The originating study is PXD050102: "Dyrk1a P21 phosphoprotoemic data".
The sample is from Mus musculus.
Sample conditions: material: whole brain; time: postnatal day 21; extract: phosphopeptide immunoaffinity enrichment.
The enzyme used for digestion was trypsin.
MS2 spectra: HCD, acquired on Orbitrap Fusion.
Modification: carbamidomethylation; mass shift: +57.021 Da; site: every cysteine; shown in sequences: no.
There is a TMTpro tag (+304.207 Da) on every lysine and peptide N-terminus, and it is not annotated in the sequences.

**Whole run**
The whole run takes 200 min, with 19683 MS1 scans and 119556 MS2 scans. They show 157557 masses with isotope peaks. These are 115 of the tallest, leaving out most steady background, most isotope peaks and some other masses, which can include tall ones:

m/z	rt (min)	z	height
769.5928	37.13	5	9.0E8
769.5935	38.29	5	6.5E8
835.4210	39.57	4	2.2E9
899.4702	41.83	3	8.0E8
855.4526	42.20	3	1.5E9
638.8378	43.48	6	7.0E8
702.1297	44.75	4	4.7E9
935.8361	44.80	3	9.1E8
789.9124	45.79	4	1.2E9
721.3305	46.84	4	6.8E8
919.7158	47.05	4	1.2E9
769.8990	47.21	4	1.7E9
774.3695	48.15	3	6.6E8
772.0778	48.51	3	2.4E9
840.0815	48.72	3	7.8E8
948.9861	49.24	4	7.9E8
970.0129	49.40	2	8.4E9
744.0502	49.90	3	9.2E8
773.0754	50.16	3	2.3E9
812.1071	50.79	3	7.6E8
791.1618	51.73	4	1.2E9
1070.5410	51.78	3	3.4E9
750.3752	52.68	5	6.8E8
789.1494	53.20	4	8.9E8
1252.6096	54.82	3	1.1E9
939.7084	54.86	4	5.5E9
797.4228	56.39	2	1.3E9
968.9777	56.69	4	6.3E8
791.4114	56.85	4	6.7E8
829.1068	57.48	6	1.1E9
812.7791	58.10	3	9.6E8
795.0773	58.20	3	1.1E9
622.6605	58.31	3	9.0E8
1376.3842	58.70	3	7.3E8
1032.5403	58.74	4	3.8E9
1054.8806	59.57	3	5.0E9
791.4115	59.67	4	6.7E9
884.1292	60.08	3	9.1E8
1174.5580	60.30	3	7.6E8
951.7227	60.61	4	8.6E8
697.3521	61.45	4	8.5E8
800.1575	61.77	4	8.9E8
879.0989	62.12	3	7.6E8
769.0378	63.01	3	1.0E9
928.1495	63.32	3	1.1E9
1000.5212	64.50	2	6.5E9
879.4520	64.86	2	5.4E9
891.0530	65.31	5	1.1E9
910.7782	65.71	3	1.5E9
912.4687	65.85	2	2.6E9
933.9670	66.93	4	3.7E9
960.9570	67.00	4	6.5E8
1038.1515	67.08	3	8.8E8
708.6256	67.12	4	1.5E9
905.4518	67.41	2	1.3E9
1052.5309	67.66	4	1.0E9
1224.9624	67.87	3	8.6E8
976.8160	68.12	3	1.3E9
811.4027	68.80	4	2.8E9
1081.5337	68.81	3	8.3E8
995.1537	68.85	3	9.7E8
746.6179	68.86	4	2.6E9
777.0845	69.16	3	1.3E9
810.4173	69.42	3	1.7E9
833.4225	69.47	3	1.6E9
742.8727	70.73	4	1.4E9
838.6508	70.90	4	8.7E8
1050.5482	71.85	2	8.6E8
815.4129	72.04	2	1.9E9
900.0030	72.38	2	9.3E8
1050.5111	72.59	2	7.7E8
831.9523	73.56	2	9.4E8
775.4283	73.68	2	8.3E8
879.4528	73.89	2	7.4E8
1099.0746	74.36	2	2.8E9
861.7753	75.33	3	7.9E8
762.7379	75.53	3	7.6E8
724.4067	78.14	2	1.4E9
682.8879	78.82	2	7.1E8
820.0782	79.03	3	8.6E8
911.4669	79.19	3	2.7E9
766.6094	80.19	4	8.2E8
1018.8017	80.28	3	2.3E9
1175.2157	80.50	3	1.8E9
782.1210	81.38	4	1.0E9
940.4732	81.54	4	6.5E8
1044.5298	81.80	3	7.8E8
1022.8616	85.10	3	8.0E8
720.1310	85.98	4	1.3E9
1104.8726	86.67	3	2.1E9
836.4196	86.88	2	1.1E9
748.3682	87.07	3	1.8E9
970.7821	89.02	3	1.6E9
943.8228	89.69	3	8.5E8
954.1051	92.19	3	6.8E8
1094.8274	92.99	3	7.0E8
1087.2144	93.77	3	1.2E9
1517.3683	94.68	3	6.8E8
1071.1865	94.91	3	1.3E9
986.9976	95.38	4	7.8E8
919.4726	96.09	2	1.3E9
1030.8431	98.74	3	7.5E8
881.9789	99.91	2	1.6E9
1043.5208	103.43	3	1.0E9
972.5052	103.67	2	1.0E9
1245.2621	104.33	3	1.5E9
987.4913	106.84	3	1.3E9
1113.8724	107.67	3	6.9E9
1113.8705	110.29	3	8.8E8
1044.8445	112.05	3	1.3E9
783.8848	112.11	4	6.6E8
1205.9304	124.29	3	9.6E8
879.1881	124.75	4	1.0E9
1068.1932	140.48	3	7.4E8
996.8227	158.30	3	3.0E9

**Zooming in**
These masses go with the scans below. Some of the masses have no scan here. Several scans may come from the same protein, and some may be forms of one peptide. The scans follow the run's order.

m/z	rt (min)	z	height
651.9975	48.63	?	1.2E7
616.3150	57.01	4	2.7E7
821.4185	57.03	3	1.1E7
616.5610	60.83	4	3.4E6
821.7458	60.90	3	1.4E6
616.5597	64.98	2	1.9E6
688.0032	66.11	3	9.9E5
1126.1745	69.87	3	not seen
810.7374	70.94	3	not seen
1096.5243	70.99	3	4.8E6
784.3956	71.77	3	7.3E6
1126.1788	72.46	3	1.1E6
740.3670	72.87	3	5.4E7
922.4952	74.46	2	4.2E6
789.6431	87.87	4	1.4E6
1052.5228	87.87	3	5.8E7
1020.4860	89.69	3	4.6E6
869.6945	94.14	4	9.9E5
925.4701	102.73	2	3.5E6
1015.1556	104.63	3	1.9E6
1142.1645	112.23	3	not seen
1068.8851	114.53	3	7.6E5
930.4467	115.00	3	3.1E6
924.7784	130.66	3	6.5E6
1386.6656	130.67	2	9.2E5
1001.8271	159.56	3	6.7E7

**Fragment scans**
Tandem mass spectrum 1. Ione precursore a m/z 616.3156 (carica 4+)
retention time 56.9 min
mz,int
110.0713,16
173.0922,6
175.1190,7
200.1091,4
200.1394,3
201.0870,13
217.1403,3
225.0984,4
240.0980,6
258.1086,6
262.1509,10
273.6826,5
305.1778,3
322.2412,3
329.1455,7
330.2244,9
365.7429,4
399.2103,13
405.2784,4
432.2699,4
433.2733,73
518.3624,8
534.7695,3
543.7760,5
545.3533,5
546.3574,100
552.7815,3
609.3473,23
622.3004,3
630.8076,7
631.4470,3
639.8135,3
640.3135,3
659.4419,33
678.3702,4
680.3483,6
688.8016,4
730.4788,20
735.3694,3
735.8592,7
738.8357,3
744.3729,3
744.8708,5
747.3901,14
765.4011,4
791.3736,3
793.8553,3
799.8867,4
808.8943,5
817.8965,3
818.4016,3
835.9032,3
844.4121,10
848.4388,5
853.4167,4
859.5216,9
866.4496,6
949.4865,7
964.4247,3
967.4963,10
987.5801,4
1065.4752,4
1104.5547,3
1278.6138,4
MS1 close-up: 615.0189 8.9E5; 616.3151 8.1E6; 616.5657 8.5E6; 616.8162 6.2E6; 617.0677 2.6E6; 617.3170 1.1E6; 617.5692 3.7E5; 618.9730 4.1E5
Identified fragments: 110.0713 -> Imm-H; 173.0922 -> internal AE-CO; 175.1190 -> y1; 200.1091 -> y3²⁺; 201.0870 -> internal AE; 225.0984 -> internal SH; 240.0980 -> internal EQ-H2O; 258.1086 -> internal EQ; 262.1509 -> y2; 305.1778 -> y5²⁺; 329.1455 -> internal AEQ; 399.2103 -> y3; 405.2784 -> a1; 433.2733 -> b1; 518.3624 -> a2; 546.3574 -> b2; 552.7815 -> y10-H3PO4²⁺; 609.3473 -> y5; 631.4470 -> a3; 639.8135 -> y12-H3PO4²⁺; 640.3135 -> y12-H3PO4²⁺ isotope; 659.4419 -> b3; 678.3702 -> y6-H3PO4; 688.8016 -> y12²⁺; 730.4788 -> b4; 765.4011 -> y7-H3PO4; 793.8553 -> y14-NH3²⁺; 817.8965 -> y15-H3PO4²⁺; 818.4016 -> y15-H3PO4²⁺ isotope; 853.4167 -> y16-H3PO4²⁺; 859.5216 -> b5; 866.4496 -> y8-H3PO4; 964.4247 -> y8; 967.4963 -> y9-H3PO4; 987.5801 -> b6; 1065.4752 -> y9; 1104.5547 -> y10-H3PO4; 1278.6138 -> y12-H3PO4
Proposed peptide: QLLAEQVSSHTTSS[Phospho]PLHSR
Estimated confidence: 95%

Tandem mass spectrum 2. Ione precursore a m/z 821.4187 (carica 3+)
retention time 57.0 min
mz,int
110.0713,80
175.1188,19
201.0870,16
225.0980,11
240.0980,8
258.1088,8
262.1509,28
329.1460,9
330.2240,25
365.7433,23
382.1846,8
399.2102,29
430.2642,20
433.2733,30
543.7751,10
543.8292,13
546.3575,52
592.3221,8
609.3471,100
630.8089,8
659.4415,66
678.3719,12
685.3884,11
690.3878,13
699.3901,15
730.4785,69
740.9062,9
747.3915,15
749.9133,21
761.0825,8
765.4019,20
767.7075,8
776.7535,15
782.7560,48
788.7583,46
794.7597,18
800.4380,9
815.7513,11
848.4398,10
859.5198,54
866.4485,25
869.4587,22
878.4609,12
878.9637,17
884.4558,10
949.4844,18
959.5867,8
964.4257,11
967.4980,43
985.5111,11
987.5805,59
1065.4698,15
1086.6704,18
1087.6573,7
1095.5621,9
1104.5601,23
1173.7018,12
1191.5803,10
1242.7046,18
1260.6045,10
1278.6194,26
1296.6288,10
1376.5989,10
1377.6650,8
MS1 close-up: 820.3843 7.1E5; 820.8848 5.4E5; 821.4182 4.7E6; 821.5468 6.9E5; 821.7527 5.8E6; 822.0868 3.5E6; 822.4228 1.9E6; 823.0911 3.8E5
The same neutral mass as scan 1, at another charge and at about the same time. Shared peaks include that scan's b5, b6, y1, y2, y3, y5, y8 and y9.
Identified fragments: 110.0713 -> Imm-H; 175.1188 -> y1; 201.0870 -> internal AE; 225.0980 -> internal SH; 240.0980 -> internal EQ-H2O; 258.1088 -> internal EQ; 262.1509 -> y2; 329.1460 -> internal AEQ; 382.1846 -> y3-NH3; 399.2102 -> y3; 433.2733 -> b1; 546.3575 -> b2; 592.3221 -> y5-NH3; 609.3471 -> y5; 659.4415 -> b3; 678.3719 -> y6-H3PO4; 690.3878 -> b10-H2O²⁺; 699.3901 -> b10²⁺; 730.4785 -> b4; 740.9062 -> b11-H2O²⁺; 749.9133 -> b11²⁺; 765.4019 -> y7-H3PO4; 788.7583 -> precursor-H3PO4³⁺; 800.4380 -> b12²⁺; 859.5198 -> b5; 866.4485 -> y8-H3PO4; 878.4609 -> b14-H3PO4²⁺; 878.9637 -> b14-H3PO4²⁺ isotope; 959.5867 -> a6; 964.4257 -> y8; 967.4980 -> y9-H3PO4; 987.5805 -> b6; 1065.4698 -> y9; 1104.5601 -> y10-H3PO4; 1191.5803 -> y11-H3PO4; 1242.7046 -> b9-H2O; 1278.6194 -> y12-H3PO4; 1376.5989 -> y12
Proposed peptide: QLLAEQVSSHTTSS[Phospho]PLHSR
Estimated confidence: 99%

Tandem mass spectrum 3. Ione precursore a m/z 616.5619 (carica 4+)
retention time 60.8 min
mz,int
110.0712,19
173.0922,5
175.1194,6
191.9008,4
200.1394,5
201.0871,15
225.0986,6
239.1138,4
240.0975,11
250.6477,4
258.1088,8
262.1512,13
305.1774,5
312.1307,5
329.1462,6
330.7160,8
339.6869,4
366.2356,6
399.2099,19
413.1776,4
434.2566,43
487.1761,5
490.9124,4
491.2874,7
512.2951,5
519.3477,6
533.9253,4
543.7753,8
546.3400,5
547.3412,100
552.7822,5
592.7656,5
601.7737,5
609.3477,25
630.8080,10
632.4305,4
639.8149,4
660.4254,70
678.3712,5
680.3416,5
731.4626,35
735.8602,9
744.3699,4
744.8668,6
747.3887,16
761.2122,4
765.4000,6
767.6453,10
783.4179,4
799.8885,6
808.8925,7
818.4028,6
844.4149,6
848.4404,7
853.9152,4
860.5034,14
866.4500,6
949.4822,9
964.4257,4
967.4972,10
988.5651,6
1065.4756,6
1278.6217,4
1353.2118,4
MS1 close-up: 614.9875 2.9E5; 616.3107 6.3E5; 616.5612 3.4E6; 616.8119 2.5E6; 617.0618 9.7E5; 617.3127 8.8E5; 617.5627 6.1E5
Against scan 2, the neutral mass is about 0.98 Da heavier. The peaks in common include that scan's y1, y2, y3, y5, y8 and y9. Moved by the same mass: that scan's b1 to 434.2566, b2 to 547.3412, b3 to 660.4254, b4 to 731.4626, b5 to 860.5034.
Identified fragments: 110.0712 -> Imm-H; 173.0922 -> internal AE-CO; 175.1194 -> y1; 201.0871 -> internal AE; 225.0986 -> internal SH; 239.1138 -> internal HT; 240.0975 -> internal EQ-H2O; 258.1088 -> internal EQ; 262.1512 -> y2; 305.1774 -> y5²⁺; 312.1307 -> internal SSH; 329.1462 -> internal AEQ; 339.6869 -> y6-H2O²⁺; 399.2099 -> y3; 413.1776 -> internal SSHT; 434.2566 -> b1; 512.2951 -> y4; 519.3477 -> a2; 547.3412 -> b2; 552.7822 -> y10-H3PO4²⁺; 592.7656 -> y10-H2O²⁺; 601.7737 -> y10²⁺; 609.3477 -> y5; 632.4305 -> a3; 639.8149 -> y12-H3PO4²⁺; 660.4254 -> b3; 678.3712 -> y6-H2O; 731.4626 -> b4; 765.4000 -> y7-H2O; 783.4179 -> y7; 860.5034 -> b5; 866.4500 -> y8-H3PO4; 964.4257 -> y8; 967.4972 -> y9-H3PO4; 988.5651 -> b6; 1065.4756 -> y9; 1278.6217 -> y12-H3PO4
Proposed peptide: Q[Deamidated]LLAEQVSSHTT[Phospho]SSPLHSR
Estimated confidence: 90%

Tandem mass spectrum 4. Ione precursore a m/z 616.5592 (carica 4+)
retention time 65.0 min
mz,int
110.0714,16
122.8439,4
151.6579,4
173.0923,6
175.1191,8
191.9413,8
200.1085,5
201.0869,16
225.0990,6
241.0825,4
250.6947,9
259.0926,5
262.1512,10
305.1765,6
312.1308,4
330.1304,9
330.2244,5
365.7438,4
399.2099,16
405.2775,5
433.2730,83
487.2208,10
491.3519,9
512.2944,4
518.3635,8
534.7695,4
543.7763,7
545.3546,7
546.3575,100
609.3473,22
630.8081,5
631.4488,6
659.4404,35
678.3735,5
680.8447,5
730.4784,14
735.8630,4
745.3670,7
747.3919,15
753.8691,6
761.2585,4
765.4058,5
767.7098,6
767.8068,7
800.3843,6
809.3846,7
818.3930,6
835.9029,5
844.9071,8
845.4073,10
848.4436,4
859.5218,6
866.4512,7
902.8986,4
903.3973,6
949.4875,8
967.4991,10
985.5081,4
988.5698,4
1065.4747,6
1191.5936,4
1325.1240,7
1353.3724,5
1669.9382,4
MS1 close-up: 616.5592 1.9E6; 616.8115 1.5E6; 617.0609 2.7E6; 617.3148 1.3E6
Identified fragments: 110.0714 -> Imm-H; 173.0923 -> internal AE-CO; 175.1191 -> y1; 200.1085 -> y3²⁺; 201.0869 -> internal AE; 225.0990 -> internal SH; 262.1512 -> y2; 305.1765 -> y5²⁺; 312.1308 -> internal SSH; 399.2099 -> y3; 405.2775 -> a1; 433.2730 -> b1; 512.2944 -> y4; 518.3635 -> a2; 546.3575 -> b2; 609.3473 -> y5; 631.4488 -> a3; 659.4404 -> b3; 678.3735 -> y6-H3PO4; 730.4784 -> b4; 765.4058 -> y7-H3PO4; 859.5218 -> b5; 866.4512 -> y8-H3PO4; 967.4991 -> y9-H3PO4; 1065.4747 -> y9; 1191.5936 -> y11-H3PO4
Proposed peptide: QLLAEQVSSHTTSS[Phospho]PLHSR via the M+1 peak
Estimated confidence: 90%
Lower-ranked matches: QLLAEQ[Deamidated]VSSHT[Phospho]TSSPLHSR (5%)

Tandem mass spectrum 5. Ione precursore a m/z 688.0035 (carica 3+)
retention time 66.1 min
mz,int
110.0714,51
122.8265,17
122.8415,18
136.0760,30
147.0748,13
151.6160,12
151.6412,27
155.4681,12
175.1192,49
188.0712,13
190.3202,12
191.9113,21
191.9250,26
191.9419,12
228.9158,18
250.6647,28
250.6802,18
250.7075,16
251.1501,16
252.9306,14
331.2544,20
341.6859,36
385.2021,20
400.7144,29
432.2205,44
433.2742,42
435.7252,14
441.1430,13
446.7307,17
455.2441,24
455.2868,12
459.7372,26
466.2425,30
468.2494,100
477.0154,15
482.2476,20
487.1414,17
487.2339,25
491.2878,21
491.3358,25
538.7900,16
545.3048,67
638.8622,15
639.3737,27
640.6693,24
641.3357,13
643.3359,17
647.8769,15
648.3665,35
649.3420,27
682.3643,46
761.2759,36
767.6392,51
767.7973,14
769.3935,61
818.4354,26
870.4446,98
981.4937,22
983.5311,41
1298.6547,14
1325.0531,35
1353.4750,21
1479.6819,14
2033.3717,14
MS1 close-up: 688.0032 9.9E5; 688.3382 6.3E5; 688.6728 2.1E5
Identified fragments: 110.0714 -> Imm-H; 136.0760 -> Imm-Y; 175.1192 -> y1; 341.6859 -> y6²⁺; 385.2021 -> y7²⁺; 432.2205 -> y4; 433.2742 -> b1; 435.7252 -> y8²⁺; 545.3048 -> y5; 648.3665 -> b3; 682.3643 -> y6; 769.3935 -> y7; 818.4354 -> b5-H3PO4; 870.4446 -> y8; 981.4937 -> b6-H3PO4; 983.5311 -> y9
Proposed peptide: QTNT[Phospho]SYLTSHLAADR
Estimated confidence: 45%
Lower-ranked matches: QTNTS[Phospho]YLTSHLAADR (45%)
The fragments leave the site open.

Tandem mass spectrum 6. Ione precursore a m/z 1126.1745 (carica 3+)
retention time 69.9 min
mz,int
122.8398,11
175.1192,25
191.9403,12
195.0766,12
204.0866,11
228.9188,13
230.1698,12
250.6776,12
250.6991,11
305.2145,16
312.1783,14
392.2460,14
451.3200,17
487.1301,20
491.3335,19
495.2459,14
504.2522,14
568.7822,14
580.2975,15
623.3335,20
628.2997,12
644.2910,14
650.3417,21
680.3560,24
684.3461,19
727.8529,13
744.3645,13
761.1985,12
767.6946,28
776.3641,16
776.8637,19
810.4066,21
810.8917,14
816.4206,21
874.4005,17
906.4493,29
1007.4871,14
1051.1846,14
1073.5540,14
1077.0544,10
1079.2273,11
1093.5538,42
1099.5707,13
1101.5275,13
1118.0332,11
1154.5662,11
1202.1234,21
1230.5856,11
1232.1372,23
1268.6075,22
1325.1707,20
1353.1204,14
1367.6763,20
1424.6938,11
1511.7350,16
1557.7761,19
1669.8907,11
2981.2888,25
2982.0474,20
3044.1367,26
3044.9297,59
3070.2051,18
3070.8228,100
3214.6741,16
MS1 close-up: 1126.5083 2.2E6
Identified fragments: 175.1192 -> y1; 305.2145 -> intact tag; 312.1783 -> y2; 392.2460 -> b1; 623.3335 -> b4; 628.2997 -> y5; 680.3560 -> b5; 727.8529 -> y12²⁺; 810.4066 -> y7-CH4SO; 810.8917 -> y14-H3PO4²⁺; 874.4005 -> y7; 906.4493 -> b7; 1007.4871 -> b8; 1101.5275 -> y9; 1154.5662 -> b9; 1268.6075 -> b10; 1367.6763 -> b11; 1424.6938 -> b12; 1511.7350 -> b13
Proposed peptide: SGSSGPETFNVGSM[Oxidation]PS[Phospho]PQQQVM[Oxidation]VGQMHR
Estimated confidence: 50%
Lower-ranked matches: SGSSGPETFNVGSM[Oxidation]PS[Phospho]PQQQVMVGQM[Oxidation]HR (45%)
The fragments leave the site open.

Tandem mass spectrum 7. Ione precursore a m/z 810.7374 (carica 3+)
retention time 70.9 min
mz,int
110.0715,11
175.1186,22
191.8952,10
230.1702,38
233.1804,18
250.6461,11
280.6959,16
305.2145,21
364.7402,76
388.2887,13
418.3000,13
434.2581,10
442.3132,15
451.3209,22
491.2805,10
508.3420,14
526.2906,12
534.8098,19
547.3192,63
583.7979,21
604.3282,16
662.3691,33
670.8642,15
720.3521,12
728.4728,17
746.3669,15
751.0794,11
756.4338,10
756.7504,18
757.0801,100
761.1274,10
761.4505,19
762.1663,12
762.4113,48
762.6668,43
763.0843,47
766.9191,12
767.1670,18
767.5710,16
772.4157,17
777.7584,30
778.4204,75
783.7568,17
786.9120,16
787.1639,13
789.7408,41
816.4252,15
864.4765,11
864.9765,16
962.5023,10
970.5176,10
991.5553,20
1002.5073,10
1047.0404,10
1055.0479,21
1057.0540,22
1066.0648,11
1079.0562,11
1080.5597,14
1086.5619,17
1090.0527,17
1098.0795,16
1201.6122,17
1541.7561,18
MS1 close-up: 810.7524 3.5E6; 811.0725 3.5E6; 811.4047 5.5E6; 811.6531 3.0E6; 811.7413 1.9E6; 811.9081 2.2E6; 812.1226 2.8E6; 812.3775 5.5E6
Identified fragments: 175.1186 -> y1; 280.6959 -> b2²⁺; 305.2145 -> intact tag; 364.7402 -> b4-H3PO4²⁺; 534.8098 -> b7-H3PO4²⁺; 547.3192 -> y5; 583.7979 -> b7²⁺; 670.8642 -> b10-H3PO4²⁺; 728.4728 -> b4-H3PO4
Proposed peptide: VRVS[Phospho]PQDANSLM[Oxidation]ANGTLTR
Estimated confidence: 80%

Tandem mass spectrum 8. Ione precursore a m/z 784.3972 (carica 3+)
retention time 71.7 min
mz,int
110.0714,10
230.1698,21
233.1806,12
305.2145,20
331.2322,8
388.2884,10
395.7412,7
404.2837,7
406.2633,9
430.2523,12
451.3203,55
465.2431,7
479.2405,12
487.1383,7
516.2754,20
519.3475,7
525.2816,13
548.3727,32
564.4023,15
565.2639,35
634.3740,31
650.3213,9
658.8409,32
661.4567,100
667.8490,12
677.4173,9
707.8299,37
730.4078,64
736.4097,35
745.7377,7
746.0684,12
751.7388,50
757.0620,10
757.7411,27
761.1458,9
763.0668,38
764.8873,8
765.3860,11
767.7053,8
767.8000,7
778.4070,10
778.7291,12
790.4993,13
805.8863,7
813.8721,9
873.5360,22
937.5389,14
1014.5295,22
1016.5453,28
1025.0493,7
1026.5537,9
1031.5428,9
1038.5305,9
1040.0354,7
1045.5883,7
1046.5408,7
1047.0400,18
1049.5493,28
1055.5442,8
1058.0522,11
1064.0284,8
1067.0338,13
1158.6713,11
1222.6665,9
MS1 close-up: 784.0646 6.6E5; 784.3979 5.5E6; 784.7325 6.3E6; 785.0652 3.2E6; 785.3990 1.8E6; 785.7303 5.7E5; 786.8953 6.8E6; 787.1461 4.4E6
Identified fragments: 305.2145 -> intact tag; 331.2322 -> y3²⁺; 395.7412 -> b4²⁺; 406.2633 -> b1; 430.2523 -> b5-H3PO4²⁺; 451.3203 -> y1; 479.2405 -> b5²⁺; 516.2754 -> b7-H3PO4²⁺; 519.3475 -> b2; 564.4023 -> y2; 565.2639 -> b7²⁺; 634.3740 -> b3; 650.3213 -> b9²⁺; 658.8409 -> b10-H3PO4²⁺; 661.4567 -> y3; 707.8299 -> b10²⁺; 751.7388 -> precursor-H3PO4³⁺; 763.0668 -> precursor-CH4SO³⁺; 778.7291 -> precursor-NH3³⁺; 790.4993 -> y4; 873.5360 -> y5-CH4SO; 937.5389 -> y5; 1031.5428 -> b7-H3PO4; 1045.5883 -> y7-CH4SO; 1158.6713 -> y8-CH4SO; 1222.6665 -> y8
Proposed peptide: TLDRS[Phospho]GDLGDM[Oxidation]EPLK
Estimated confidence: 99%

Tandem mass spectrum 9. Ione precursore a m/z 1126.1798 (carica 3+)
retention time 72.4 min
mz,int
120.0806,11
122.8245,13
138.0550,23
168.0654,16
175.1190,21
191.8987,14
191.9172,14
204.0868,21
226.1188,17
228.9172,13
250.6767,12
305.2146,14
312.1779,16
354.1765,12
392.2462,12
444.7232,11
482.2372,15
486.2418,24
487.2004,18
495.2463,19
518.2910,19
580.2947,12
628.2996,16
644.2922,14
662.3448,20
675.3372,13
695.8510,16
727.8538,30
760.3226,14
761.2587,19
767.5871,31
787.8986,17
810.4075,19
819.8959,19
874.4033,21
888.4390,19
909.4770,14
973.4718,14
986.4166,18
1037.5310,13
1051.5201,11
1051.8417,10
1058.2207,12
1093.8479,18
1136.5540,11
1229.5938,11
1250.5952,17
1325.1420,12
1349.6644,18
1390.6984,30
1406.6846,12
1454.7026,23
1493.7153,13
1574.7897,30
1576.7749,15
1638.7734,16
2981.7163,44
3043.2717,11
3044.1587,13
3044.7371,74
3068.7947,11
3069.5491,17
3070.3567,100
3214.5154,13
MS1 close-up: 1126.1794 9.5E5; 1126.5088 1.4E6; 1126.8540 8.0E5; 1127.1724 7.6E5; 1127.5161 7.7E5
Identified fragments: 120.0806 -> Imm-F; 175.1190 -> y1; 305.2146 -> intact tag; 312.1779 -> y2; 354.1765 -> internal PQQ; 392.2462 -> b1; 482.2372 -> internal PQQQ; 518.2910 -> b3-H3PO4; 580.2947 -> y5-CH4SO; 644.2922 -> y5; 662.3448 -> b5-H3PO4; 695.8510 -> y12-CH4SO²⁺; 727.8538 -> y12²⁺; 760.3226 -> b5; 787.8986 -> y14-CH4SO²⁺; 810.4075 -> y7-CH4SO; 819.8959 -> y14²⁺; 874.4033 -> y7; 888.4390 -> b7-H3PO4; 909.4770 -> y8-CH4SO; 973.4718 -> y8; 986.4166 -> b7; 1037.5310 -> y9-CH4SO; 1136.5540 -> b9-H3PO4; 1229.5938 -> y10; 1250.5952 -> b10-H3PO4; 1349.6644 -> b11-H3PO4; 1390.6984 -> y12-CH4SO; 1406.6846 -> b12-H3PO4; 1454.7026 -> y12; 1493.7153 -> b13-H3PO4; 1574.7897 -> y14-CH4SO; 1638.7734 -> y14
Proposed peptide: SGS[Phospho]SGPETFNVGSM[Oxidation]PSPQQQVMVGQM[Oxidation]HR
Estimated confidence: 50%
Lower-ranked matches: SGS[Phospho]SGPETFNVGSM[Oxidation]PSPQQQVM[Oxidation]VGQMHR (30%); SGSS[Phospho]GPETFNVGSM[Oxidation]PSPQQQVM[Oxidation]VGQMHR (5%); S[Phospho]GSSGPETFNVGSM[Oxidation]PSPQQQVM[Oxidation]VGQMHR (5%)
The fragments leave the site open.

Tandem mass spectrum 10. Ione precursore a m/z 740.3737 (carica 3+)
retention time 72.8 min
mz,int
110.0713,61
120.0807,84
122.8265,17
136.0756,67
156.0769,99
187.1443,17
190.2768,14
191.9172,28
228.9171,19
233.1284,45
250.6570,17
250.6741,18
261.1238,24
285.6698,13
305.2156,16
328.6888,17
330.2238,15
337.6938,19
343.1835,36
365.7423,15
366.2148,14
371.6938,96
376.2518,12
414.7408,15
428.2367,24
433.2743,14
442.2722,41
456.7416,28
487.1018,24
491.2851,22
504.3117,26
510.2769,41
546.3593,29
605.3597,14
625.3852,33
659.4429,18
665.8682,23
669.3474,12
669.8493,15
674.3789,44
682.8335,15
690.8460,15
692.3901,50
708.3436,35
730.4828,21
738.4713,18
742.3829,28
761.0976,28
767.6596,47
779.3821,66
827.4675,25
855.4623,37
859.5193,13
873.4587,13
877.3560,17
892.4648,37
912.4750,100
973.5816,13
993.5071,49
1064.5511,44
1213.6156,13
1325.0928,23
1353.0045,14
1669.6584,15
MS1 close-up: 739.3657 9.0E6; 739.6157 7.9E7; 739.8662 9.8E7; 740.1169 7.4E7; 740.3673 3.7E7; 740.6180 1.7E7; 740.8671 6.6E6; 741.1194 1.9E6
Identified fragments: 110.0713 -> Imm-H; 156.0769 -> y1; 305.2156 -> intact tag; 366.2148 -> y3; 371.6938 -> y7²⁺; 433.2743 -> b1; 546.3593 -> b2; 659.4429 -> b3; 730.4828 -> b4; 742.3829 -> y7; 859.5193 -> b5
Proposed peptide: QLLAEQVSS[Phospho]HTTSSPLH
Estimated confidence: 50%
Lower-ranked matches: QLLAEQVS[Phospho]SHTTSSPLH (25%); QLLAEQVSSHTTSS[Phospho]PLH (10%)
The fragments leave the site open.

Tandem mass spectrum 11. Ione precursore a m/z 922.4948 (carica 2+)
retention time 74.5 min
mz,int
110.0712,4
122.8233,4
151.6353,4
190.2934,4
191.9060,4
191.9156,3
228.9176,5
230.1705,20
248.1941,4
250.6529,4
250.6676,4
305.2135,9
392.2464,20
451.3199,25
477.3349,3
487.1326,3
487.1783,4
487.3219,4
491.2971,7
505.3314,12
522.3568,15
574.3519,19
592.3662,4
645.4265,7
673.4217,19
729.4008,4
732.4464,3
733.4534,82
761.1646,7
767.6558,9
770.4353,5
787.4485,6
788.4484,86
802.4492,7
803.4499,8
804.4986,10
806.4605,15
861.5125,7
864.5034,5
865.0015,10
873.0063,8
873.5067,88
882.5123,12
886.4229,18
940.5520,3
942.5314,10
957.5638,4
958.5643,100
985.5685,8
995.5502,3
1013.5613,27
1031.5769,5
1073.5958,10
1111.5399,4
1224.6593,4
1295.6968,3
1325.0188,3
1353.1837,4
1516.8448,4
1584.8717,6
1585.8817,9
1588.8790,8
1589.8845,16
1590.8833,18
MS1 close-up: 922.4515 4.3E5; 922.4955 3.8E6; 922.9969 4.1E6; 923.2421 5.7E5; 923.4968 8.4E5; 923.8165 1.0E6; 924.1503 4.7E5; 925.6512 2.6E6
Identified fragments: 305.2135 -> intact tag; 392.2464 -> b1; 451.3199 -> y1; 477.3349 -> a2; 487.3219 -> b2-H2O; 505.3314 -> b2; 522.3568 -> y2; 574.3519 -> b3-H3PO4; 673.4217 -> b4-H3PO4; 733.4534 -> y4; 788.4484 -> b5-H3PO4; 861.5125 -> y6; 873.5067 -> precursor-H3PO4²⁺; 886.4229 -> b5; 942.5314 -> b7-H3PO4; 958.5643 -> y7; 1013.5613 -> b8-H3PO4; 1073.5958 -> y8; 1111.5399 -> b8; 1224.6593 -> b10-H3PO4; 1295.6968 -> b11-H3PO4
Proposed peptide: SLS[Phospho]VDPGAPNAK
Estimated confidence: 99%

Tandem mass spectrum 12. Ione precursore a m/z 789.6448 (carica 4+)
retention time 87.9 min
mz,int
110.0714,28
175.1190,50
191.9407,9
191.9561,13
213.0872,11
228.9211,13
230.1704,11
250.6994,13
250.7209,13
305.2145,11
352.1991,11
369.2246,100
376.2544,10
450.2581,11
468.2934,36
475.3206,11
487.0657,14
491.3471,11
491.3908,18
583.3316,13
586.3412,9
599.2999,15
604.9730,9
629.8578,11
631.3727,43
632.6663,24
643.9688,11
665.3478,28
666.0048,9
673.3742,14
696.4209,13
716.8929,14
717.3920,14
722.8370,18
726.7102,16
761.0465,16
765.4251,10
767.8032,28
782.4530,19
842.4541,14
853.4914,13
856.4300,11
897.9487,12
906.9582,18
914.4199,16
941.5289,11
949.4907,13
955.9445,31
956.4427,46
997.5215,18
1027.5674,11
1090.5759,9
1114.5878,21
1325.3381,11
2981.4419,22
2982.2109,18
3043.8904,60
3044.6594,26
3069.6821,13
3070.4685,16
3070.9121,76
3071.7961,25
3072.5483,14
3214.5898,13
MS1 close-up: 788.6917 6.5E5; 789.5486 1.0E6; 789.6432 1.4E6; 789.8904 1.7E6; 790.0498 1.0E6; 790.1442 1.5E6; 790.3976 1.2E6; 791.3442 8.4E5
Identified fragments: 175.1190 -> y1; 305.2145 -> intact tag; 352.1991 -> y3-NH3; 369.2246 -> y3; 376.2544 -> b1; 468.2934 -> y4; 475.3206 -> b2; 631.3727 -> b4-H3PO4; 722.8370 -> b10²⁺; 765.4251 -> y7-NH3; 782.4530 -> y7; 853.4914 -> y8; 914.4199 -> b15²⁺; 955.9445 -> b16-H2O²⁺; 956.4427 -> b16-NH3²⁺; 1114.5878 -> y11; 2981.4419 -> b27
Proposed peptide: AVSS[Phospho]PPTS[Phospho]PRPGSAATISSSASNIVPPR
Estimated confidence: 55%
Lower-ranked matches: AVS[Phospho]SPPTS[Phospho]PRPGSAATISSSASNIVPPR (10%); AVSS[Phospho]PPT[Phospho]SPRPGSAATISSSASNIVPPR (10%); AVSS[Phospho]PPTSPRPGS[Phospho]AATISSSASNIVPPR (5%)
The fragments leave the site open.

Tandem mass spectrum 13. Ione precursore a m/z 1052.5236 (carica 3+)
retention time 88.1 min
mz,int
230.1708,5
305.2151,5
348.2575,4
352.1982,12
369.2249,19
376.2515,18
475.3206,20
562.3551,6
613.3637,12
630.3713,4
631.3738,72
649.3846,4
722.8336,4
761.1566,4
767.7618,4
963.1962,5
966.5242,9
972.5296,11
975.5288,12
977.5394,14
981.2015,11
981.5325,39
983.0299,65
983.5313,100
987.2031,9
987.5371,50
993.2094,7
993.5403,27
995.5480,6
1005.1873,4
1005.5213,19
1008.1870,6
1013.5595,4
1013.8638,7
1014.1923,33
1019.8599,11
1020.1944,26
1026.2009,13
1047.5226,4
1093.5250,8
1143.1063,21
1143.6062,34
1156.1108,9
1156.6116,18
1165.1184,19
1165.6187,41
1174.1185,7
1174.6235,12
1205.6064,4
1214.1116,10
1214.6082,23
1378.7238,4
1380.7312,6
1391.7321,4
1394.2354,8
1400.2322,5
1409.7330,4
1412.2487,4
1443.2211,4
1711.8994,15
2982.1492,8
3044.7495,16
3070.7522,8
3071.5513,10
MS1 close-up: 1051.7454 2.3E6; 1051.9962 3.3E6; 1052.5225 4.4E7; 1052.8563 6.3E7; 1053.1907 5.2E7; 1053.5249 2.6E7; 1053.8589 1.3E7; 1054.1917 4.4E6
Identified fragments: 305.2151 -> intact tag; 348.2575 -> a1; 352.1982 -> y3-NH3; 369.2249 -> y3; 376.2515 -> b1; 475.3206 -> b2; 562.3551 -> b3; 631.3738 -> b4-H3PO4; 722.8336 -> b10²⁺; 983.0299 -> y20²⁺; 983.5313 -> y20²⁺ isotope; 1019.8599 -> precursor-H3PO4³⁺; 1020.1944 -> precursor-H3PO4³⁺ isotope; 1093.5250 -> b8-H3PO4; 1165.1184 -> y24-H3PO4²⁺; 1165.6187 -> y24-H3PO4²⁺ isotope; 1214.1116 -> y24²⁺; 1214.6082 -> y24²⁺ isotope; 1711.8994 -> y18
Proposed peptide: AVSS[Phospho]PPTS[Phospho]PRPGSAATISSSASNIVPPR
Estimated confidence: 85%

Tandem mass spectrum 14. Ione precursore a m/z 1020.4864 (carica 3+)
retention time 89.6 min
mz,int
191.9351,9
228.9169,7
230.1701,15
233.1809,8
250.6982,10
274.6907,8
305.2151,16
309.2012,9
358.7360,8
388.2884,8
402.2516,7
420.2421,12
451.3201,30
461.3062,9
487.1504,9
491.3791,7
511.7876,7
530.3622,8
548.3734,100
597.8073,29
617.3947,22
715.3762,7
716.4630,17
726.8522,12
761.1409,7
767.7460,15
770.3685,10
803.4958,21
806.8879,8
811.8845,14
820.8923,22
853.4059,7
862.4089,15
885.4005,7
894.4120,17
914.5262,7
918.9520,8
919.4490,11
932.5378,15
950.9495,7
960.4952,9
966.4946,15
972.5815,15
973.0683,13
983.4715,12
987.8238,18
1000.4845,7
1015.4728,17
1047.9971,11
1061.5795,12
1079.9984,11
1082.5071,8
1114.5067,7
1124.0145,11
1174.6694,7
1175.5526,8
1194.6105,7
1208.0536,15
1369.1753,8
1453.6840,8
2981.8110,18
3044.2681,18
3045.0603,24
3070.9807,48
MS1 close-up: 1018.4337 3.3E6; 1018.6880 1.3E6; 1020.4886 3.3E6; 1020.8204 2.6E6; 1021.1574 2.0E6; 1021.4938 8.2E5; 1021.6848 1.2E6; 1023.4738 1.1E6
Identified fragments: 274.6907 -> y2²⁺; 305.2151 -> intact tag; 309.2012 -> y3-H3PO4²⁺; 358.7360 -> y4-H3PO4²⁺; 402.2516 -> y5-H3PO4²⁺; 420.2421 -> b1; 451.3201 -> y1; 511.7876 -> b6²⁺; 530.3622 -> y2-H2O; 548.3734 -> y2; 597.8073 -> b8²⁺; 617.3947 -> y3-H3PO4; 715.3762 -> y3; 716.4630 -> y4-H3PO4; 726.8522 -> b10²⁺; 770.3685 -> b11²⁺; 803.4958 -> y5-H3PO4; 811.8845 -> b12-H2O²⁺; 820.8923 -> b12²⁺; 885.4005 -> b13-H2O²⁺; 894.4120 -> b13²⁺; 932.5378 -> y6-H3PO4; 950.9495 -> b14²⁺; 987.8238 -> precursor-H3PO4³⁺; 1015.4728 -> b15²⁺; 1061.5795 -> b7-H2O; 1079.9984 -> b16²⁺; 1114.5067 -> b17-H2O²⁺; 1174.6694 -> y8-H3PO4; 1194.6105 -> b8
Proposed peptide: DRFGLEGDEESTM[Oxidation]LEESVS[Phospho]PK
Estimated confidence: 99%

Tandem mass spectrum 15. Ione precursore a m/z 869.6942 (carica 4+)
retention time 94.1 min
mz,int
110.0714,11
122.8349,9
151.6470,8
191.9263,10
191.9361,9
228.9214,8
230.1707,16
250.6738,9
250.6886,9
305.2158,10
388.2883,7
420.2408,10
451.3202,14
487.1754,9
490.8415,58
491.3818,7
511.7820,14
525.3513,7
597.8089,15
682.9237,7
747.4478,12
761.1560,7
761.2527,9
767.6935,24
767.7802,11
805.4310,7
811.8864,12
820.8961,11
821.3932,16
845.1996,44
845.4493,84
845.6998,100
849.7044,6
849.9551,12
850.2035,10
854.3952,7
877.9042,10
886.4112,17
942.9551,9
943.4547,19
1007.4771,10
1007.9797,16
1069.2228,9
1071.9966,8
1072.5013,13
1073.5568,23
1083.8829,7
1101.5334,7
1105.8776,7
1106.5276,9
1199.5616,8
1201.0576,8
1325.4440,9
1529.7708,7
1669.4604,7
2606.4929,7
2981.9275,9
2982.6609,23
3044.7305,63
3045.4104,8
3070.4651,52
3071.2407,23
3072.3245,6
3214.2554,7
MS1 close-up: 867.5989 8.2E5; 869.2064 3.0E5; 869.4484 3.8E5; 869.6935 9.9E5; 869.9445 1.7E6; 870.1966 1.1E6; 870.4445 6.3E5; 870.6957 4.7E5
Compared with scan 14, this peptide measures about 416.31 Da heavier. Recurring here: scan 14's b1, b6²⁺, b8²⁺, b12²⁺ and y1.
Identified fragments: 305.2158 -> intact tag; 420.2408 -> b1; 451.3202 -> y1; 490.8415 -> y3²⁺; 511.7820 -> b6²⁺; 525.3513 -> y4-H3PO4²⁺; 597.8089 -> b8²⁺; 682.9237 -> y7-H3PO4²⁺; 747.4478 -> y8-H3PO4²⁺; 811.8864 -> b12-H2O²⁺; 820.8961 -> b12²⁺; 821.3932 -> b12²⁺ isotope; 845.1996 -> precursor-H3PO4⁴⁺; 845.4493 -> precursor-H3PO4⁴⁺ isotope; 845.6998 -> precursor-H3PO4⁴⁺ 2nd isotope; 877.9042 -> b13-NH3²⁺; 886.4112 -> b13²⁺; 942.9551 -> b14²⁺; 943.4547 -> b14²⁺ isotope; 1007.4771 -> b15²⁺; 1007.9797 -> b15²⁺ isotope; 1071.9966 -> b16²⁺; 1072.5013 -> b16²⁺ isotope; 1199.5616 -> b19-H3PO4²⁺
Proposed peptide: DRFGLEGDEESTMLEESVS[Phospho]PKK
Estimated confidence: 98%

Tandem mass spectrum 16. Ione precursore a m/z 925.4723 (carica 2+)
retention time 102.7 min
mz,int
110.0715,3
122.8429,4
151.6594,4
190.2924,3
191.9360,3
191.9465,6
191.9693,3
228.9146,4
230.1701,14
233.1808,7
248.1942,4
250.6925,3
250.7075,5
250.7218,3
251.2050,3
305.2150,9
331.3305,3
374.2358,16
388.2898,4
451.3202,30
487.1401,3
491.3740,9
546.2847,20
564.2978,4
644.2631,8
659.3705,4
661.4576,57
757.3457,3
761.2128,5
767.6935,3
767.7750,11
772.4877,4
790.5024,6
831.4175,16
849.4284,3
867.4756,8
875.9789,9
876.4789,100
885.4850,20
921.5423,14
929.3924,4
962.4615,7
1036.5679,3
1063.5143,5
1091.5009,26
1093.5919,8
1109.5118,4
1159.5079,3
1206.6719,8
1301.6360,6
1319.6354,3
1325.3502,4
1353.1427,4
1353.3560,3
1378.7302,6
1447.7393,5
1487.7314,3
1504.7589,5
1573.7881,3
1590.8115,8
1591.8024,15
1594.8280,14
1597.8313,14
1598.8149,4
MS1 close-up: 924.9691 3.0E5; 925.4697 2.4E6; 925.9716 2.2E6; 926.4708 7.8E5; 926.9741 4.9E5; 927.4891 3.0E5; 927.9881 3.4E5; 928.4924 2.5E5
Compared with scan 8, the neutral mass is about 501.24 Da lighter. The peaks in common include that scan's y1, y3 and y4.
Identified fragments: 305.2150 -> intact tag; 451.3202 -> y1; 546.2847 -> b3-H3PO4; 644.2631 -> b3; 659.3705 -> b4-H3PO4; 661.4576 -> y3; 757.3457 -> b4; 772.4877 -> y4-H2O; 790.5024 -> y4; 831.4175 -> b6-H3PO4; 876.4789 -> precursor-H3PO4²⁺; 921.5423 -> y5; 929.3924 -> b6; 962.4615 -> b7-H3PO4; 1036.5679 -> y6; 1091.5009 -> b8-H3PO4; 1093.5919 -> y7; 1206.6719 -> y8; 1301.6360 -> b10-H3PO4; 1378.7302 -> y10
Proposed peptide: S[Phospho]GDLGDMEPLK
Estimated confidence: 99%

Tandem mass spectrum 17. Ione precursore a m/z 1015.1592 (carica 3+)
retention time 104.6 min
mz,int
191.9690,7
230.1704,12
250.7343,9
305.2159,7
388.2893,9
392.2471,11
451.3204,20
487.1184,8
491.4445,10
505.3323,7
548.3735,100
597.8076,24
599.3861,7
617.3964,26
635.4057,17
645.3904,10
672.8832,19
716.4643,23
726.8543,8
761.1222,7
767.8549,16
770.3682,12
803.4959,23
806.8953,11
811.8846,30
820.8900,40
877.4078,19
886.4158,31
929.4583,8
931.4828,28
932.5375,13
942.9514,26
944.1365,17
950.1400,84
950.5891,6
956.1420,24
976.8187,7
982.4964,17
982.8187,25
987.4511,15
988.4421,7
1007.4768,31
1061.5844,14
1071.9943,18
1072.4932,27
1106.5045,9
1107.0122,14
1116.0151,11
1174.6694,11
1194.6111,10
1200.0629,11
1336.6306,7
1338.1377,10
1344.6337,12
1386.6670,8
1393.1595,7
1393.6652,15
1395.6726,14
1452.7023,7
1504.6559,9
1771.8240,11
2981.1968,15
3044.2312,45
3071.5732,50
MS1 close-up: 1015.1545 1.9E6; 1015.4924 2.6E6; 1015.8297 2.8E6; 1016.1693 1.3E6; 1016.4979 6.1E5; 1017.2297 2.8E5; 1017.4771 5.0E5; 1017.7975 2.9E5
Relative to scan 14, this peptide measures about 15.98 Da lighter. The peaks in common include scan 14's b8, b8²⁺, b10²⁺, b11²⁺, b12²⁺, y1 and y2. Shifted by that mass, divided by the ion's charge: scan 14's b13²⁺ to 886.4158, b14²⁺ to 942.9514, b15²⁺ to 1007.4768, b16²⁺ to 1071.9943.
Identified fragments: 305.2159 -> intact tag; 392.2471 -> a1; 451.3204 -> y1; 548.3735 -> y2; 597.8076 -> b8²⁺; 617.3964 -> y3-H3PO4; 716.4643 -> y4-H3PO4; 726.8543 -> b10²⁺; 770.3682 -> b11²⁺; 803.4959 -> y5-H3PO4; 811.8846 -> b12-H2O²⁺; 820.8900 -> b12²⁺; 877.4078 -> b13-H2O²⁺; 886.4158 -> b13²⁺; 932.5375 -> y6-H3PO4; 942.9514 -> b14²⁺; 982.4964 -> precursor-H3PO4³⁺; 1007.4768 -> b15²⁺; 1061.5844 -> b7-H2O; 1071.9943 -> b16²⁺; 1072.4932 -> b16²⁺ isotope; 1106.5045 -> b17-H2O²⁺; 1107.0122 -> b17-NH3²⁺; 1174.6694 -> y8-H3PO4; 1194.6111 -> b8; 1386.6670 -> y9-NH3; 1452.7023 -> b10; 1771.8240 -> b13
Proposed peptide: DRFGLEGDEESTMLEESVS[Phospho]PK
Estimated confidence: 55%
Lower-ranked matches: DRFGLEGDEESTMLEES[Phospho]VSPK (40%)
The fragments leave the site open.

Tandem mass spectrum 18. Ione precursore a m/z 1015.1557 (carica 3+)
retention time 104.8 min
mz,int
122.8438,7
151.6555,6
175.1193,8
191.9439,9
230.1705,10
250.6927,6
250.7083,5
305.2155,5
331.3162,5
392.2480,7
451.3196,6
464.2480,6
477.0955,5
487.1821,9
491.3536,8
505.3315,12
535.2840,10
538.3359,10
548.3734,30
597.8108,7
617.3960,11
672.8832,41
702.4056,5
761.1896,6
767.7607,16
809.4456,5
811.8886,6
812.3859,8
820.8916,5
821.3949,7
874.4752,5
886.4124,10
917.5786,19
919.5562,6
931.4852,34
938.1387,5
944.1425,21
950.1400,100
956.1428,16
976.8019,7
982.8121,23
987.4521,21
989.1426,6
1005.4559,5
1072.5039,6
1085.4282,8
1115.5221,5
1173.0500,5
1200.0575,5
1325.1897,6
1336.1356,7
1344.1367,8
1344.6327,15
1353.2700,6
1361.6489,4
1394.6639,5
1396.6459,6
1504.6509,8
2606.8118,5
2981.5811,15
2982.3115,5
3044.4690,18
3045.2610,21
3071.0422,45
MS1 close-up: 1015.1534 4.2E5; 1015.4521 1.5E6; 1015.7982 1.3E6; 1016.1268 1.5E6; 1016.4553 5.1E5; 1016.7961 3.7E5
Compared with scan 14, this peptide measures about 15.99 Da lighter. Shared peaks include scan 14's b8²⁺, b12²⁺, y1 and y2. Moved by the same mass, divided by the ion's charge: scan 14's b13²⁺ to 886.4124.
Identified fragments: 305.2155 -> intact tag; 392.2480 -> a1; 451.3196 -> y1; 548.3734 -> y2; 597.8108 -> b8²⁺; 617.3960 -> y3-H3PO4; 811.8886 -> b12-H2O²⁺; 812.3859 -> b12-NH3²⁺; 820.8916 -> b12²⁺; 821.3949 -> b12²⁺ isotope; 886.4124 -> b13²⁺; 1115.5221 -> b17²⁺
Proposed peptide: DRFGLEGDEESTMLEESVS[Phospho]PK
Estimated confidence: 85%

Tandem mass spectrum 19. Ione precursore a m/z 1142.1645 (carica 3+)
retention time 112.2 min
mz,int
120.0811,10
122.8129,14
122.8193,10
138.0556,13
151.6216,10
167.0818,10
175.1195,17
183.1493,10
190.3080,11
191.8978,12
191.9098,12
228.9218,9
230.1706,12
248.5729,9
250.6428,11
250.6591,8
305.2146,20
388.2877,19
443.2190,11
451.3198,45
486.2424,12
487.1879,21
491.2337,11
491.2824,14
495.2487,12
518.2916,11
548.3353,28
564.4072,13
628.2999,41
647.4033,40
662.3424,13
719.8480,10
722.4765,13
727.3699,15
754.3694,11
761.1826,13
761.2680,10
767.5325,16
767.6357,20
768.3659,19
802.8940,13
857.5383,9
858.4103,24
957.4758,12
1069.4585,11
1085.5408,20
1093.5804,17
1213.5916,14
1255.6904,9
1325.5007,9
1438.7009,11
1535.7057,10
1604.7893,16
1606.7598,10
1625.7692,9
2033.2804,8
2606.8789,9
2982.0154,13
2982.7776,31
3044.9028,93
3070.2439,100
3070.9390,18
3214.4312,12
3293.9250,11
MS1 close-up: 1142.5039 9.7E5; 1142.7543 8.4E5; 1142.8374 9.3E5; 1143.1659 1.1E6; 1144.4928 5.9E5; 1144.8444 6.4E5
Identified fragments: 120.0811 -> Imm-F; 175.1195 -> y1; 305.2146 -> intact tag; 443.2190 -> y3; 518.2916 -> b3-H3PO4; 628.2999 -> y5; 662.3424 -> b5-H3PO4; 719.8480 -> y12²⁺; 727.3699 -> y6; 754.3694 -> y13-H3PO4²⁺; 802.8940 -> y14-H3PO4²⁺; 858.4103 -> y7; 957.4758 -> y8; 1069.4585 -> b8-H2O; 1085.5408 -> y9; 1213.5916 -> y10; 1438.7009 -> y12; 1604.7893 -> y14-H3PO4
Proposed peptide: S[Phospho]GSSGPETFNVGSMPS[Phospho]PQQQVMVGQMHR
Estimated confidence: 35%
Lower-ranked matches: SGS[Phospho]SGPETFNVGSMPS[Phospho]PQQQVMVGQMHR (30%); SGSS[Phospho]GPETFNVGSMPS[Phospho]PQQQVMVGQMHR (25%)
The fragments leave the site open.

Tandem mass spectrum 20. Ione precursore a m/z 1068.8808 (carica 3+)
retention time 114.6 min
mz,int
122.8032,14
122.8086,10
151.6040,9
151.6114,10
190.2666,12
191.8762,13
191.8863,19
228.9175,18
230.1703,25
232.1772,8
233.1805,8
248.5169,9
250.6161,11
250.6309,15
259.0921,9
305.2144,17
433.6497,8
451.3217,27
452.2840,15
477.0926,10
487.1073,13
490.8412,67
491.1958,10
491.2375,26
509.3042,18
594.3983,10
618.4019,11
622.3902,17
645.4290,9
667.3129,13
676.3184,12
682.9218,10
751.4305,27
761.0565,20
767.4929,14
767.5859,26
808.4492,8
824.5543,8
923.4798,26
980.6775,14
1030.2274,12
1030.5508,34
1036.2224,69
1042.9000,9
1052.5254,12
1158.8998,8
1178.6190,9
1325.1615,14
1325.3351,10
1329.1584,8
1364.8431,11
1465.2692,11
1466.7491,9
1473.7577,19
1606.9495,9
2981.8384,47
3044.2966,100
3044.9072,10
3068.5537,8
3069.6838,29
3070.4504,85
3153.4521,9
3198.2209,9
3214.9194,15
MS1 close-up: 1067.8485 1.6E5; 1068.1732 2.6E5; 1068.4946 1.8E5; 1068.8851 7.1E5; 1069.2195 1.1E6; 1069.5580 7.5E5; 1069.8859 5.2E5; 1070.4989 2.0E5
Identified fragments: 305.2144 -> intact tag; 451.3217 -> y1; 452.2840 -> b1; 490.8412 -> y3²⁺; 509.3042 -> b2; 594.3983 -> a3; 618.4019 -> y6-H3PO4²⁺; 622.3902 -> b3; 682.9218 -> y7-H3PO4²⁺; 751.4305 -> b4; 808.4492 -> b5; 923.4798 -> b6; 980.6775 -> y3; 1036.2224 -> precursor-H3PO4³⁺; 1052.5254 -> b7; 1178.6190 -> y16-H3PO4²⁺; 1364.8431 -> y7-H3PO4
Proposed peptide: FGLEGDEESTMLEESVS[Phospho]PKK
Estimated confidence: 85%
Lower-ranked matches: FGLEGDEESTMLEES[Phospho]VSPKK (15%)
The fragments leave the site open.

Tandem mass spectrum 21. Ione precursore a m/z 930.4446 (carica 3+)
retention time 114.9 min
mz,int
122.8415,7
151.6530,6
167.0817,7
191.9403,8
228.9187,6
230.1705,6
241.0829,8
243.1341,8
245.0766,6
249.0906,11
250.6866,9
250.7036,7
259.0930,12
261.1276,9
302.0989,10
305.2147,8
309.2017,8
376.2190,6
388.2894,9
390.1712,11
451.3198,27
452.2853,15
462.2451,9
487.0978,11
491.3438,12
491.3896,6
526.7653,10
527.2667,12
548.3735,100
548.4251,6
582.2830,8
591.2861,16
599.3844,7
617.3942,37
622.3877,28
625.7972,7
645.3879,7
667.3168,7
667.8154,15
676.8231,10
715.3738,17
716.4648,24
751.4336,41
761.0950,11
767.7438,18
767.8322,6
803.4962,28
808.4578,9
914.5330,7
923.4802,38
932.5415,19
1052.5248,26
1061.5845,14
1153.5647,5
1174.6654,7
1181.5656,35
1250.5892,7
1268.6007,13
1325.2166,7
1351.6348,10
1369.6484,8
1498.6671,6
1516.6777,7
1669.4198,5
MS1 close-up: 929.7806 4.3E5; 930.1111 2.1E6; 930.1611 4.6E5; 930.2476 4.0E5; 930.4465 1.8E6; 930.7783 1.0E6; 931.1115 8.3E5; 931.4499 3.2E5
Identified fragments: 241.0829 -> internal EE-H2O; 243.1341 -> internal LE; 245.0766 -> internal DE; 249.0906 -> internal TM[Oxidation]; 259.0930 -> internal EE; 261.1276 -> internal M[Oxidation]L; 302.0989 -> internal EGD; 305.2147 -> intact tag; 309.2017 -> y3-H3PO4²⁺; 390.1712 -> internal M[Oxidation]LE; 451.3198 -> y1; 452.2853 -> b1; 548.3735 -> y2; 617.3942 -> y3-H3PO4; 622.3877 -> b3; 715.3738 -> y3; 716.4648 -> y4-H3PO4; 751.4336 -> b4; 803.4962 -> y5-H3PO4; 808.4578 -> b5; 923.4802 -> b6; 932.5415 -> y6-H3PO4; 1052.5248 -> b7; 1061.5845 -> y7-H3PO4; 1174.6654 -> y8-H3PO4; 1181.5656 -> b8; 1250.5892 -> b9-H2O; 1268.6007 -> b9; 1351.6348 -> b10-H2O; 1369.6484 -> b10; 1498.6671 -> b11-H2O; 1516.6777 -> b11
Proposed peptide: FGLEGDEESTM[Oxidation]LEESVS[Phospho]PK via the M+1 peak
Estimated confidence: 99%

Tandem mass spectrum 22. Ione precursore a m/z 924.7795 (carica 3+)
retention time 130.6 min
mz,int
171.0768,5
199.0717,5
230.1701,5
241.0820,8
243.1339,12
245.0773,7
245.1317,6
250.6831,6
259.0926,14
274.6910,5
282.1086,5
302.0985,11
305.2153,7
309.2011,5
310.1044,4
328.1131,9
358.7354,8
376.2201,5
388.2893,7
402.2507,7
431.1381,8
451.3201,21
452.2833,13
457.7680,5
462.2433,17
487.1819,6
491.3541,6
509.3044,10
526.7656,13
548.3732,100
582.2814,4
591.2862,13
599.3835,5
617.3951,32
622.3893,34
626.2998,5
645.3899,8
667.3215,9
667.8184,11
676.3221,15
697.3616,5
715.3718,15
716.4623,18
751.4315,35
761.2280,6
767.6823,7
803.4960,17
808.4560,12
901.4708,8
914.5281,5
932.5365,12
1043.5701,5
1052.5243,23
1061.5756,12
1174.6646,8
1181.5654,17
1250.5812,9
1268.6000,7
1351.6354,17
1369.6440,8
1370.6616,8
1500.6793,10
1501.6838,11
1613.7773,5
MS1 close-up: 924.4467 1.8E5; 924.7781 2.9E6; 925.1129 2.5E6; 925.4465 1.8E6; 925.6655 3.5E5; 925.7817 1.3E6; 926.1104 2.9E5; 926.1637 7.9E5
Relative to scan 20, the neutral mass is about 432.30 Da lighter. Recurring here: that scan's b1, b2, b3, b4, b5, b7 and y1. Moved by the same mass, divided by the ion's charge: scan 20's y3 to 548.3732 (y2 here), y3²⁺ to 274.6910 (y2²⁺ here).
Identified fragments: 241.0820 -> internal EE-H2O; 243.1339 -> internal LE; 245.0773 -> internal DE; 245.1317 -> internal ML; 259.0926 -> internal EE; 274.6910 -> y2²⁺; 302.0985 -> internal EGD; 305.2153 -> intact tag; 309.2011 -> y3-H3PO4²⁺; 358.7354 -> y4-H3PO4²⁺; 402.2507 -> y5-H3PO4²⁺; 431.1381 -> internal EGDE; 451.3201 -> y1; 452.2833 -> b1; 509.3044 -> b2; 548.3732 -> y2; 617.3951 -> y3-H3PO4; 622.3893 -> b3; 697.3616 -> y3-H2O; 715.3718 -> y3; 716.4623 -> y4-H3PO4; 751.4315 -> b4; 803.4960 -> y5-H3PO4; 808.4560 -> b5; 901.4708 -> y5; 932.5365 -> y6-H3PO4; 1052.5243 -> b7; 1061.5756 -> y7-H3PO4; 1174.6646 -> y8-H3PO4; 1181.5654 -> b8; 1250.5812 -> b9-H2O; 1268.6000 -> b9; 1351.6354 -> b10-H2O; 1369.6440 -> b10; 1500.6793 -> b11; 1501.6838 -> b11 isotope; 1613.7773 -> b12
Proposed peptide: FGLEGDEESTMLEESVS[Phospho]PK
Estimated confidence: 99%

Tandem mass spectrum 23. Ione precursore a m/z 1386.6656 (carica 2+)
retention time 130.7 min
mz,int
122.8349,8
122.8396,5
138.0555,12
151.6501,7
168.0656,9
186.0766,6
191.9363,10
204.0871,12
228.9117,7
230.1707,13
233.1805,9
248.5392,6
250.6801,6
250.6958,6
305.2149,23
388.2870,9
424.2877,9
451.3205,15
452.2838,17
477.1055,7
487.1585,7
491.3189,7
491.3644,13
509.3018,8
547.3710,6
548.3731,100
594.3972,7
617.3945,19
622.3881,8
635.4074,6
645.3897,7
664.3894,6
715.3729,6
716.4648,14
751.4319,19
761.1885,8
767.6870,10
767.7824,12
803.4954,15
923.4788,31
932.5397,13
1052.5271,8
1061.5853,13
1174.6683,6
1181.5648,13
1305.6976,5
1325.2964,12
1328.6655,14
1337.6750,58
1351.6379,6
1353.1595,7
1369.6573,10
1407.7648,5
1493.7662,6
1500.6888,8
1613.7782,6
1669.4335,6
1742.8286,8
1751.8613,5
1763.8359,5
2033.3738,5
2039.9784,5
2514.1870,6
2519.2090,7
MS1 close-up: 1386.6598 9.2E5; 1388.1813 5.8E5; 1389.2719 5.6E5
Same neutral mass as scan 22, at another charge and at about the same time. Shared peaks include scan 22's b7, b8, b10, b11, b12, y1, y2 and y3.
Identified fragments: 305.2149 -> intact tag; 424.2877 -> a1; 451.3205 -> y1; 452.2838 -> b1; 509.3018 -> b2; 548.3731 -> y2; 594.3972 -> a3; 617.3945 -> y3-H3PO4; 622.3881 -> b3; 715.3729 -> y3; 716.4648 -> y4-H3PO4; 751.4319 -> b4; 803.4954 -> y5-H3PO4; 923.4788 -> b6; 932.5397 -> y6-H3PO4; 1052.5271 -> b7; 1061.5853 -> y7-H3PO4; 1174.6683 -> y8-H3PO4; 1181.5648 -> b8; 1305.6976 -> y9-H3PO4; 1337.6750 -> precursor-H3PO4²⁺; 1351.6379 -> b10-H2O; 1369.6573 -> b10; 1500.6888 -> b11; 1613.7782 -> b12; 1742.8286 -> b13; 1751.8613 -> y13-H3PO4
Proposed peptide: FGLEGDEESTMLEESVS[Phospho]PK
Estimated confidence: 99%

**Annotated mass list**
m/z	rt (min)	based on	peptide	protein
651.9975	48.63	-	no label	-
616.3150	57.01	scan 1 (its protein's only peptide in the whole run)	QLLAEQVSSHTTSS[Phospho]PLHSR	Stx16 (rests on one peptide)
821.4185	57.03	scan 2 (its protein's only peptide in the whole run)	QLLAEQVSSHTTSS[Phospho]PLHSR	Stx16 (rests on one peptide)
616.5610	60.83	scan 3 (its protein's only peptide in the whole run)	Q[Deamidated]LLAEQVSSHTT[Phospho]SSPLHSR	Stx16 (rests on one peptide)
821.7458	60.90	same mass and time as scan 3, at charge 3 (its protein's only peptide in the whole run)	Q[Deamidated]LLAEQVSSHTT[Phospho]SSPLHSR	Stx16 (rests on one peptide)
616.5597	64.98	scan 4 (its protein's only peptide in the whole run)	QLLAEQVSSHTTSS[Phospho]PLHSR via the M+1 peak (modification uncertain)	Stx16 (rests on one peptide)
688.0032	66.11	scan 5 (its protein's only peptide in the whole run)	QTNT[Phospho]SYLTSHLAADR (site uncertain)	Csnk1g1 (rests on one peptide)
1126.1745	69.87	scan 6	SGSSGPETFNVGSM[Oxidation]PS[Phospho]PQQQVM[Oxidation]VGQMHR (site uncertain)	Tln2
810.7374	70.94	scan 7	VRVS[Phospho]PQDANSLM[Oxidation]ANGTLTR (uncertain)	Ctnnd1, if the peptide is right
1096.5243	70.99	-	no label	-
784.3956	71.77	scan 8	TLDRS[Phospho]GDLGDM[Oxidation]EPLK	Ctnnd1
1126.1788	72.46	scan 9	SGS[Phospho]SGPETFNVGSM[Oxidation]PSPQQQVMVGQM[Oxidation]HR (site uncertain)	Tln2
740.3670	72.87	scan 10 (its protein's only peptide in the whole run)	QLLAEQVSS[Phospho]HTTSSPLH (site uncertain)	Stx16 (rests on one peptide)
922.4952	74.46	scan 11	SLS[Phospho]VDPGAPNAK	Tln2
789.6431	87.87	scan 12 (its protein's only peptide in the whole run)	AVSS[Phospho]PPTS[Phospho]PRPGSAATISSSASNIVPPR (site uncertain)	Srp72 (rests on one peptide)
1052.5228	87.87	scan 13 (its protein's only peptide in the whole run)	AVSS[Phospho]PPTS[Phospho]PRPGSAATISSSASNIVPPR	Srp72 (rests on one peptide)
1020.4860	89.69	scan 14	DRFGLEGDEESTM[Oxidation]LEESVS[Phospho]PK	Tln2
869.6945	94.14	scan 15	DRFGLEGDEESTMLEESVS[Phospho]PKK	Tln2
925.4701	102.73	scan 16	S[Phospho]GDLGDMEPLK	Ctnnd1
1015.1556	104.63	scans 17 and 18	DRFGLEGDEESTMLEESVS[Phospho]PK	Tln2
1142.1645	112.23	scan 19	S[Phospho]GSSGPETFNVGSMPS[Phospho]PQQQVMVGQMHR (site uncertain)	Tln2
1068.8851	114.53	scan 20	FGLEGDEESTMLEESVS[Phospho]PKK (site uncertain)	Tln2
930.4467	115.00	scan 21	FGLEGDEESTM[Oxidation]LEESVS[Phospho]PK via the M+1 peak	Tln2
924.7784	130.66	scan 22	FGLEGDEESTMLEESVS[Phospho]PK	Tln2
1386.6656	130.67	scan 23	FGLEGDEESTMLEESVS[Phospho]PK	Tln2
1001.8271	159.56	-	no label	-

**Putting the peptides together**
- Scans 1, 2, 3, 4 and 10: 2 peptides of Syntaxin-16 (Stx16, Q8BVI5). These scans cover residues 22-40 of its 326 residues.
- Scans 6, 9, 11, 14, 15, 17, 18, 19, 20, 21, 22 and 23: 6 peptides of Talin-2 (Tln2, Q71LX4). These scans cover residues 410-431, 459-486 and 1324-1335 of its 2375 residues.
- Scans 8 and 16: 2 peptides of Catenin delta-1 (Ctnnd1, P30999). These scans cover residues 916-930 of its 938 residues. Scan 7 may belong here too.